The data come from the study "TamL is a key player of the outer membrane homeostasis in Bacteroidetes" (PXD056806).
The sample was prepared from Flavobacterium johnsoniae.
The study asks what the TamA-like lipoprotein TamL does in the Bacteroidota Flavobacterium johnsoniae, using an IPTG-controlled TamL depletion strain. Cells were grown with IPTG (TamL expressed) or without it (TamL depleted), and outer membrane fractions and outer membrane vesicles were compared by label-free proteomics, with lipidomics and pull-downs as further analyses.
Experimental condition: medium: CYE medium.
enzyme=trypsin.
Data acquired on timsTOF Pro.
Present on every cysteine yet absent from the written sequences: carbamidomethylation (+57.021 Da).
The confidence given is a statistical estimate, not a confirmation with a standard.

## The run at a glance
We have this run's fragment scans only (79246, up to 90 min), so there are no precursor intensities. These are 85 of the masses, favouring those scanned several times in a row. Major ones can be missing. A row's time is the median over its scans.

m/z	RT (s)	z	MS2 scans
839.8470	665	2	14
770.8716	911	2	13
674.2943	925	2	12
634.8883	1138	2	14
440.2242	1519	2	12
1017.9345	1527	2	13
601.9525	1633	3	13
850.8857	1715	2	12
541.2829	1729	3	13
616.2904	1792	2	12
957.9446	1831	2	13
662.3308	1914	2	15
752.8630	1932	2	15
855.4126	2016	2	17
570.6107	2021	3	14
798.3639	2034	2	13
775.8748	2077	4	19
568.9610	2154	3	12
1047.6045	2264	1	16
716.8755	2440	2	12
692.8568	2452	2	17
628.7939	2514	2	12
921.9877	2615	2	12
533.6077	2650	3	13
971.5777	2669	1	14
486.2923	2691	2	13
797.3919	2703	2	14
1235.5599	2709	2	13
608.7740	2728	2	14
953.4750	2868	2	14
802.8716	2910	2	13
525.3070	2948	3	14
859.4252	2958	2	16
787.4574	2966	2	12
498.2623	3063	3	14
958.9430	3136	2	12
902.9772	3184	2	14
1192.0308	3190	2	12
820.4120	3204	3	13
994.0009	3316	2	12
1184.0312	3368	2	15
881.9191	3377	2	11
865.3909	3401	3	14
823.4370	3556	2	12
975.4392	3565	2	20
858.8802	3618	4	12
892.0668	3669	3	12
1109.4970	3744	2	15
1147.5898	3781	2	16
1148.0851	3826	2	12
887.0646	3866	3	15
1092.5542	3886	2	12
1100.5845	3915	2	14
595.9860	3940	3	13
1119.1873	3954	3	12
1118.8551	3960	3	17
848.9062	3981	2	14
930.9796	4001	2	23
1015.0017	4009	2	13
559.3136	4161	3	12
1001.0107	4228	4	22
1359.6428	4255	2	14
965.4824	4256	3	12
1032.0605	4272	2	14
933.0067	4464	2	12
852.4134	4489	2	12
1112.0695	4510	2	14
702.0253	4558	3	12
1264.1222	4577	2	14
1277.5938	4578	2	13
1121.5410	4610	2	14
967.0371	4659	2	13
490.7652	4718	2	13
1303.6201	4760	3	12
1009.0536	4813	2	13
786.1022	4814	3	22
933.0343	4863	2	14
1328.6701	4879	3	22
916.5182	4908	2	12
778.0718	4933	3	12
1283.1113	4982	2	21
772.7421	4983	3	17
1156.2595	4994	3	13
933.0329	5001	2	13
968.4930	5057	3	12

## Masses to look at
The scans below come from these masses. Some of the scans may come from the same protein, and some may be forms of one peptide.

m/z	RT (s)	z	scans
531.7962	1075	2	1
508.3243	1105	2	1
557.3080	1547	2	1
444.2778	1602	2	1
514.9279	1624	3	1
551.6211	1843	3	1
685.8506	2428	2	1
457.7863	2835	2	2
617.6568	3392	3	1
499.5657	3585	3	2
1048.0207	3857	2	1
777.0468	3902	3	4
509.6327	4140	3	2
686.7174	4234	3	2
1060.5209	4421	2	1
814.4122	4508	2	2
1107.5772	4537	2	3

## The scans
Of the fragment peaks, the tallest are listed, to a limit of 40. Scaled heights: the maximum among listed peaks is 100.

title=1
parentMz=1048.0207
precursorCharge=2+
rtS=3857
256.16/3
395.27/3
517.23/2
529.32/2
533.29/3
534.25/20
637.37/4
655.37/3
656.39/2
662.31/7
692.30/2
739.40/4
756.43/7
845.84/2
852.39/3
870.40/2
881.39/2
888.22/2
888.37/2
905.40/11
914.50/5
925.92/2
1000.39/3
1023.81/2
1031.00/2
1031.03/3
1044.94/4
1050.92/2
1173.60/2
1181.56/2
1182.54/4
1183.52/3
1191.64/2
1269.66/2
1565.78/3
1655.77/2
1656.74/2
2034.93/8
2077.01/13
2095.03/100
Candidate: LINVSQTGTYINEQPMMR, probability 90%
From: Transmembrane protein (Fjoh_3949, A5FCV4)
Annotated peaks: y4-NH3 517.23, y4 534.25, b6-H2O 637.37, b6 655.37, y5 662.31, b7-NH3 739.40, b7 756.43, y7-NH3 888.37, y7 905.40, b9 914.50, y16-H2O^2 925.92, b11-NH3 1173.60, y9 1181.56, y14 1655.77, precursor 2095.03

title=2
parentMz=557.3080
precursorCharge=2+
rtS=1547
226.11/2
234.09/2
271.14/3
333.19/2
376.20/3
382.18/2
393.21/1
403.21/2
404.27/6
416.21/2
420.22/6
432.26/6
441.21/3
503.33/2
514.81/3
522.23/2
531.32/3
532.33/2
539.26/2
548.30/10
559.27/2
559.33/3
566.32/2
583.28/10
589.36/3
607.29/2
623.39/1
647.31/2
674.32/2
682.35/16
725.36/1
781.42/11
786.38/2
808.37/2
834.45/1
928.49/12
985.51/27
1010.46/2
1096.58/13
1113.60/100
Candidate: KGFVVYGTSR, probability 99%
From: Short-chain dehydrogenase (SAMN05444388_10237, A0A1M5ICF3)
Annotated peaks: b3 333.19, a4 404.27, y4 420.22, b4 432.26, a5 503.33, b5 531.32, precursor-H2O^2 548.30, y5 583.28, y6 682.35, y7 781.42, b8-H2O 834.45, y8 928.49, y9 985.51, precursor 1113.60

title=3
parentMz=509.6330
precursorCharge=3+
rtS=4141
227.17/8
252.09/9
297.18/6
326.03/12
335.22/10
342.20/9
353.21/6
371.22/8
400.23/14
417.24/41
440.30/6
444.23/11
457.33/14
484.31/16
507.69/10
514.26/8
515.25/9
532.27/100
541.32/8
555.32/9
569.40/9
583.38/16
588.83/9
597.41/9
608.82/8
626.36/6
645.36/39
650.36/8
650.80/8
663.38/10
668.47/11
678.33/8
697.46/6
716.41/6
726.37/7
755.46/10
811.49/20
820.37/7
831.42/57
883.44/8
Candidate: IKEIIVDALDIER, probability 99%
From: ribonucleoside-diphosphate reductase (SAMN05444388_11142, A0A1M7EVJ5)
Annotated peaks: internal-II 227.17, internal-LDI 342.20, b3-H2O 353.21, y3-NH3 400.23, y3 417.24, b4 484.31, y4-H2O 514.26, y4-NH3 515.25, y4 532.27, a5 569.40, b5 597.41, y5 645.36, y6 716.41, b7 811.49, y7 831.42

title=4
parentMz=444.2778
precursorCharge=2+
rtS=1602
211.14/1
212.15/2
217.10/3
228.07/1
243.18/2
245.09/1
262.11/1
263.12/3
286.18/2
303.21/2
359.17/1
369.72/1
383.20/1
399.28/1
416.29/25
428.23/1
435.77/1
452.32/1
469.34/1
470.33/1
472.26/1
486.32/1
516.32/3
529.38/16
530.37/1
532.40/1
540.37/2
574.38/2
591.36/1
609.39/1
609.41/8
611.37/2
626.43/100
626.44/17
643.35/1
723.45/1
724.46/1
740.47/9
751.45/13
Candidate: FNPILKR, probability 99%
From: Large ribosomal subunit protein bL33 (rpmG, A5F9Z0)
Annotated peaks: b2-NH3 245.09, b2 262.11, y2-NH3 286.18, y2 303.21, b3 359.17, y3 416.29, precursor-NH3^2 435.77, internal-PILK 452.32, b4 472.26, y4 529.38, y5-NH3 609.41, y5 626.44, y6-NH3 723.45, y6 740.47

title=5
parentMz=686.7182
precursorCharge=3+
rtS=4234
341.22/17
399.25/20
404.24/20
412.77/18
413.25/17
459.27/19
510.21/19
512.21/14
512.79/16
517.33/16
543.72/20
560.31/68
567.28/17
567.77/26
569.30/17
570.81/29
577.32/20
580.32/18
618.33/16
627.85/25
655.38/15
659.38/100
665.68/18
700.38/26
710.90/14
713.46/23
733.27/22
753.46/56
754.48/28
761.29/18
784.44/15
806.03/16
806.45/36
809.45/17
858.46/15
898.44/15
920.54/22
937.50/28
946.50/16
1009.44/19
Candidate: IGNKVQLVGDDLFVTNVAR, probability 90%
From: Enolase (eno, A5FN12)
Annotated peaks: internal-VQL 341.22, b4 413.25, y4 459.27, b10^2 512.79, y5 560.31, b12-NH3^2 618.33, y6 659.38, b13^2 700.38, b7 753.46, y7 806.45

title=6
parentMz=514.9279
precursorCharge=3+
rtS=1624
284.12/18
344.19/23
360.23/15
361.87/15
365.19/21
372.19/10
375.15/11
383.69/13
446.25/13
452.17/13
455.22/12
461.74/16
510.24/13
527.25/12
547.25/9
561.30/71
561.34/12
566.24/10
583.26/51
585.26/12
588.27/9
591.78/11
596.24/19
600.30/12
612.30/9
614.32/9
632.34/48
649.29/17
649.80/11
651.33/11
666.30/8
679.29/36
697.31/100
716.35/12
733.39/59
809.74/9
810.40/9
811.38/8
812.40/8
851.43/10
Candidate: NIHMSNITASNVNK, probability 99%
From: Polygalacturonase-like protein Glycoside hydrolase family 28 (Fjoh_4088, A5FCH6)
Annotated peaks: y3 360.23, b3 365.19, internal-ASNV 372.19, y5 561.30, b5-NH3 566.24, b5 583.26, y6-H2O 614.32, y6 632.34, y12-NH3^2 649.80, b6-H2O 679.29, b6 697.31, y7-NH3 716.35, y7 733.39, b7 810.40

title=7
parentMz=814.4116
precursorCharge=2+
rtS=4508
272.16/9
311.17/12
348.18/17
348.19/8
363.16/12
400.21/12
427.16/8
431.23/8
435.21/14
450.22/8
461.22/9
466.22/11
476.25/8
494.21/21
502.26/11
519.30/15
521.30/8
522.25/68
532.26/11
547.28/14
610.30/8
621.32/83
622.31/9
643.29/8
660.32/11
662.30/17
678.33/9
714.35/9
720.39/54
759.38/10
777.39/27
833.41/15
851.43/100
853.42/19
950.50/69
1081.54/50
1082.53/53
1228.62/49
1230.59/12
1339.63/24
Candidate: ALSQFMVMVVSSNSK, probability 99%
From: Cytochrome c peroxidase (SAMN05444388_102589, A0A1M6WM85)
Annotated peaks: b3 272.16, y3 348.19, internal-SQF 363.16, b4 400.21, y4 435.21, internal-MVMV 461.22, internal-SQFM 494.21, y5 522.25, b5 547.28, y6 621.32, b6-H2O 660.32, b6 678.33, y7 720.39, b7-H2O 759.38, b7 777.39, y8-H2O 833.41, y8 851.43, y9 950.50, y10 1081.54, y10 13C 1082.53, y11 1228.62, y12-NH3 1339.63

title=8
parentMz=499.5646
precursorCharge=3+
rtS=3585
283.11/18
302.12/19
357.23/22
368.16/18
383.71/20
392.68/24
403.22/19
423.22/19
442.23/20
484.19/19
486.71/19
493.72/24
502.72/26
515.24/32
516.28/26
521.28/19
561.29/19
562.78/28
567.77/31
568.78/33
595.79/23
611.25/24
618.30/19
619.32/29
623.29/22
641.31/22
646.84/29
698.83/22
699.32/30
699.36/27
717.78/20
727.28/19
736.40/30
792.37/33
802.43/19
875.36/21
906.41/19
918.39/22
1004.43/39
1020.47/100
Candidate: TDFINNMTHEFK, probability 90%
From: histidine kinase (Fjoh_3461, A5FE88)
Annotated peaks: y3 423.22, y6 792.37, y7 906.41, y8 1020.47

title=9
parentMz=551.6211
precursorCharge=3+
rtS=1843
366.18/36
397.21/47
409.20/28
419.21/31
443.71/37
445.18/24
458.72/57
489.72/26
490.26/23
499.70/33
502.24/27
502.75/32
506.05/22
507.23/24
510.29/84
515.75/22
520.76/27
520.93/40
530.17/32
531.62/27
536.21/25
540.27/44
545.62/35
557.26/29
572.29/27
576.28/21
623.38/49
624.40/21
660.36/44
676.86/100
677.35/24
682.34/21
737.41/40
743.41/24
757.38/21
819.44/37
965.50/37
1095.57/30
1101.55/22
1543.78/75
Candidate: GSGVHHINNNLLSYK, probability 90%
From: Transcriptional regulator, AraC family (SAMN05444388_103168, A0A1M5KQ39)
Annotated peaks: y3 397.21, b9^2 458.72, b10-NH3^2 507.23, y4 510.29, b10^2 515.75, precursor-H2O^3 545.62, b6-H2O 557.26, b11^2 572.29, y5 623.38, y11^2 676.86, y6 737.41, y8 965.50

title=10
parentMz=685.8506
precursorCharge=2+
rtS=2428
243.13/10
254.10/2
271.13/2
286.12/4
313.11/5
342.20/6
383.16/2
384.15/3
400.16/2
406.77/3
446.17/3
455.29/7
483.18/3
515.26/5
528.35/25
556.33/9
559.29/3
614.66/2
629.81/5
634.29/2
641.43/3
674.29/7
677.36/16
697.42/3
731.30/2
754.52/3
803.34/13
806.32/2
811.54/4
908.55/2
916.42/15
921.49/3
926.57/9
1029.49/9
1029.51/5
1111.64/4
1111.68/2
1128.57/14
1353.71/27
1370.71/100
Candidate: IQ(deam)VILECTEHK, probability 95%
From: Large ribosomal subunit protein bL33 (rpmG, A5F9Z0)
Annotated peaks: b2 243.13, b3 342.20, b4 455.29, y8^2 515.26, y5 674.29, b6 697.42, y6 803.34, y7 916.42, y8 1029.51, y9 1128.57

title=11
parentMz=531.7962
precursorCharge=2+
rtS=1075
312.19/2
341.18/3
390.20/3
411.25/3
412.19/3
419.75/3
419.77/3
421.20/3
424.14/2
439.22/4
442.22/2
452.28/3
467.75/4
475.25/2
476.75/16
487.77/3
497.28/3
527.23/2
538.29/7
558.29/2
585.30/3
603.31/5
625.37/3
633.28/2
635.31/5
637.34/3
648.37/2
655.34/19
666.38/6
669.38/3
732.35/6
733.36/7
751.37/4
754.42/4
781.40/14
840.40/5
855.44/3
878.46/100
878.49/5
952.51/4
Candidate: ALPDKVYEK, probability 99%
From: Short-chain dehydrogenase (SAMN05444388_10237, A0A1M5ICF3)
Annotated peaks: internal-PDK 341.18, y3 439.22, y8-NH3^2 487.77, y4 538.29, internal-PDKVY 603.31, y5-H2O 648.37, y5 666.38, y6 781.40, y7 878.46

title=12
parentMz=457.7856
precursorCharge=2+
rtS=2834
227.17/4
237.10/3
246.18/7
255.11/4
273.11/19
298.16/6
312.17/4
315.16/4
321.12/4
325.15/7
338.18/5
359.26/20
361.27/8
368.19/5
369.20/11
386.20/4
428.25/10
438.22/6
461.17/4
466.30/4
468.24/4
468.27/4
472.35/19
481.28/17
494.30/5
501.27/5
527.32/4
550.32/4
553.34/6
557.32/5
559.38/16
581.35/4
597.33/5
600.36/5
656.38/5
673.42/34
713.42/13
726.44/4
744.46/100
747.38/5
Candidate: GIANSILVK, probability 99%
From: Enolase (eno, A5FN12)
Annotated peaks: internal-IL 227.17, y2 246.18, internal-NSI 315.16, b4-H2O 338.18, y3 359.26, internal-IANS 386.20, internal-NSIL 428.25, y4 472.35, y5 559.38, y6 673.42, y7-H2O 726.44, y7 744.46

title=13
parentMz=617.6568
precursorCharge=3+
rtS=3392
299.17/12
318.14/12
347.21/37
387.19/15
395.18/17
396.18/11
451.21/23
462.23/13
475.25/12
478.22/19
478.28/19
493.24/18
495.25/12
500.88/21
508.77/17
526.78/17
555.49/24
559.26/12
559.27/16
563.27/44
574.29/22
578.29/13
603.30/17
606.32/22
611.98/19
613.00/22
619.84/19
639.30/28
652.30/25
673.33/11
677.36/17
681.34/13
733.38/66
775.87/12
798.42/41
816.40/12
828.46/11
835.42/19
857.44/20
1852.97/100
Candidate: ALQAGHWAPSVGLTDATR, probability 90%
From: Nicotinate-nucleotide--dimethylbenzimidazole phosphoribosyltransferase (cobT, A0A1M5KGD9)
Annotated peaks: y3 347.21, internal-HWA 395.18, y4 462.23, y10^2 508.77, y5 563.27, precursor-NH3^3 611.98, y7 733.38, b8 835.42

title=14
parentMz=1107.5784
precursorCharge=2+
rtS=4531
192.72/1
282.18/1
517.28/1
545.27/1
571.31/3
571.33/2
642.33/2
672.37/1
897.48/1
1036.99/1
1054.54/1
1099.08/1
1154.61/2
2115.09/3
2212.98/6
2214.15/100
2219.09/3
Candidate: VPSNFPALAYNIELNPPTEK, probability 90%
From: Cytochrome c peroxidase (SAMN05444388_102589, A0A1M6WM85)
Annotated peaks: a5 517.28, b5 545.27, y5 571.31, b6 642.33, b9 897.48, precursor-NH3^2 1099.08, y10 1154.61, y19 2115.09, precursor 2214.15

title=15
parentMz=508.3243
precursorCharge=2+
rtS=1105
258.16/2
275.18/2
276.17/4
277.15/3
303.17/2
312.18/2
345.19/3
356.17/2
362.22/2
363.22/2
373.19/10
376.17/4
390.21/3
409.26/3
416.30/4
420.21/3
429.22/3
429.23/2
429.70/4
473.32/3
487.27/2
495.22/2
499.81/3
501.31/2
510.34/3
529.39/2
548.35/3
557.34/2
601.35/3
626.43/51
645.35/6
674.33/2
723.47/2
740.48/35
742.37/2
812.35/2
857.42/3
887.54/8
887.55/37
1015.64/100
Relative to scan 4, the neutral mass is about 128.09 Da heavier. The peaks in common include that scan's y3, y4, y5 and y6. Shifted by that mass: that scan's b2 to 390.21 (b3 here), b3 to 487.27 (b4 here).
Candidate: KFNPILKR, probability 99%
From: Large ribosomal subunit protein bL33 (rpmG, A5F9Z0)
Annotated peaks: b2-H2O 258.16, b2 276.17, a3 362.22, b3-NH3 373.19, b3 390.21, y3 416.30, b4 487.27, precursor-NH3^2 499.81, y4 529.39, y5 626.43, y6 740.48, y7 887.55, precursor 1015.64

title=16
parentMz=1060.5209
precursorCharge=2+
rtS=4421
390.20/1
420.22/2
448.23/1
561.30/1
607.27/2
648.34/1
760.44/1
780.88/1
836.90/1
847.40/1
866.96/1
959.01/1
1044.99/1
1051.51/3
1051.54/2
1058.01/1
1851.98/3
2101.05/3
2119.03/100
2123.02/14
Candidate: GYNIISGGTDNHMMLIDLR, probability 60%
From: Serine hydroxymethyltransferase (glyA, A5FEF4), if the peptide is right
Annotated peaks: b4 448.23, b5 561.30, b6 648.34, y6 760.44, y15^2 836.90, precursor-H2O^2 1051.51

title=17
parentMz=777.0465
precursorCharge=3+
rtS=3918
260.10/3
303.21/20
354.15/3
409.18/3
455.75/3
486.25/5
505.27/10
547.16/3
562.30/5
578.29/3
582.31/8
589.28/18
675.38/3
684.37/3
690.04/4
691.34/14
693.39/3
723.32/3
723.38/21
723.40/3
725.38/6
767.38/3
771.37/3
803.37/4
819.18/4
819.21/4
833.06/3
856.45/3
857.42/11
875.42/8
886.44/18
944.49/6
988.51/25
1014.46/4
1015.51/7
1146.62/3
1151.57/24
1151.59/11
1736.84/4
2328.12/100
Candidate: unknown
Some peaks fit a peptide that may have been co-isolated: RIEYEPSIYYQYFASDKR, 3+, precursor 776.72. Ions: b4 562.30, b5 691.34, y6 723.38, b7 875.42, y7 886.44, b8 988.51, b9 1151.57

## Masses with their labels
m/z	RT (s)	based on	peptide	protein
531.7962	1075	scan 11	ALPDKVYEK	Short-chain dehydrogenase (A0A1M5ICF3)
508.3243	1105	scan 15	KFNPILKR	rpmG
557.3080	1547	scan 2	KGFVVYGTSR	Short-chain dehydrogenase (A0A1M5ICF3)
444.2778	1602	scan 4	FNPILKR	rpmG
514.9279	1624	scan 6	NIHMSNITASNVNK	Polygalacturonase-like protein Glycoside hydrolase family 28 (A5FCH6)
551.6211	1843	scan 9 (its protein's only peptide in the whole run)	GSGVHHINNNLLSYK	Transcriptional regulator, AraC family (A0A1M5KQ39) (rests on one peptide)
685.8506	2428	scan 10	IQ(deam)VILECTEHK	rpmG
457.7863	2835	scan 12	GIANSILVK	eno
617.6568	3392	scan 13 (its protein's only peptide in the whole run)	ALQAGHWAPSVGLTDATR	cobT (rests on one peptide)
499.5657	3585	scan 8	TDFINNMTHEFK	histidine kinase (A5FE88)
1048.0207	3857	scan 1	LINVSQTGTYINEQPMMR	Transmembrane protein (A5FCV4)
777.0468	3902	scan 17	unlabelled	-
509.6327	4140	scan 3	IKEIIVDALDIER	ribonucleoside-diphosphate reductase (A0A1M7EVJ5)
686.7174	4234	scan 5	IGNKVQLVGDDLFVTNVAR	eno
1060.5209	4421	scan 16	GYNIISGGTDNHMMLIDLR (uncertain)	glyA, if the peptide is right
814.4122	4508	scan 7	ALSQFMVMVVSSNSK	Cytochrome c peroxidase (A0A1M6WM85)
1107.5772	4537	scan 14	VPSNFPALAYNIELNPPTEK	Cytochrome c peroxidase (A0A1M6WM85)

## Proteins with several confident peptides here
- Scans 2 and 11: 2 peptides of Short-chain dehydrogenase (SAMN05444388_10237, A0A1M5ICF3). These scans cover residues 25-34 and 251-259 of its 267 residues.
- Scans 4, 10 and 15: 3 peptides of Large ribosomal subunit protein bL33 (rpmG, A5F9Z0). These scans cover residues 8-18 and 45-52 of its 60 residues.
- Scans 5 and 12: 2 peptides of Enolase (eno, A5FN12). These scans cover residues 307-325 and 333-341 of its 430 residues.
- Scans 7 and 14: 2 peptides of Cytochrome c peroxidase (SAMN05444388_102589, A0A1M6WM85). These scans cover residues 35-54 and 179-193 of its 347 residues.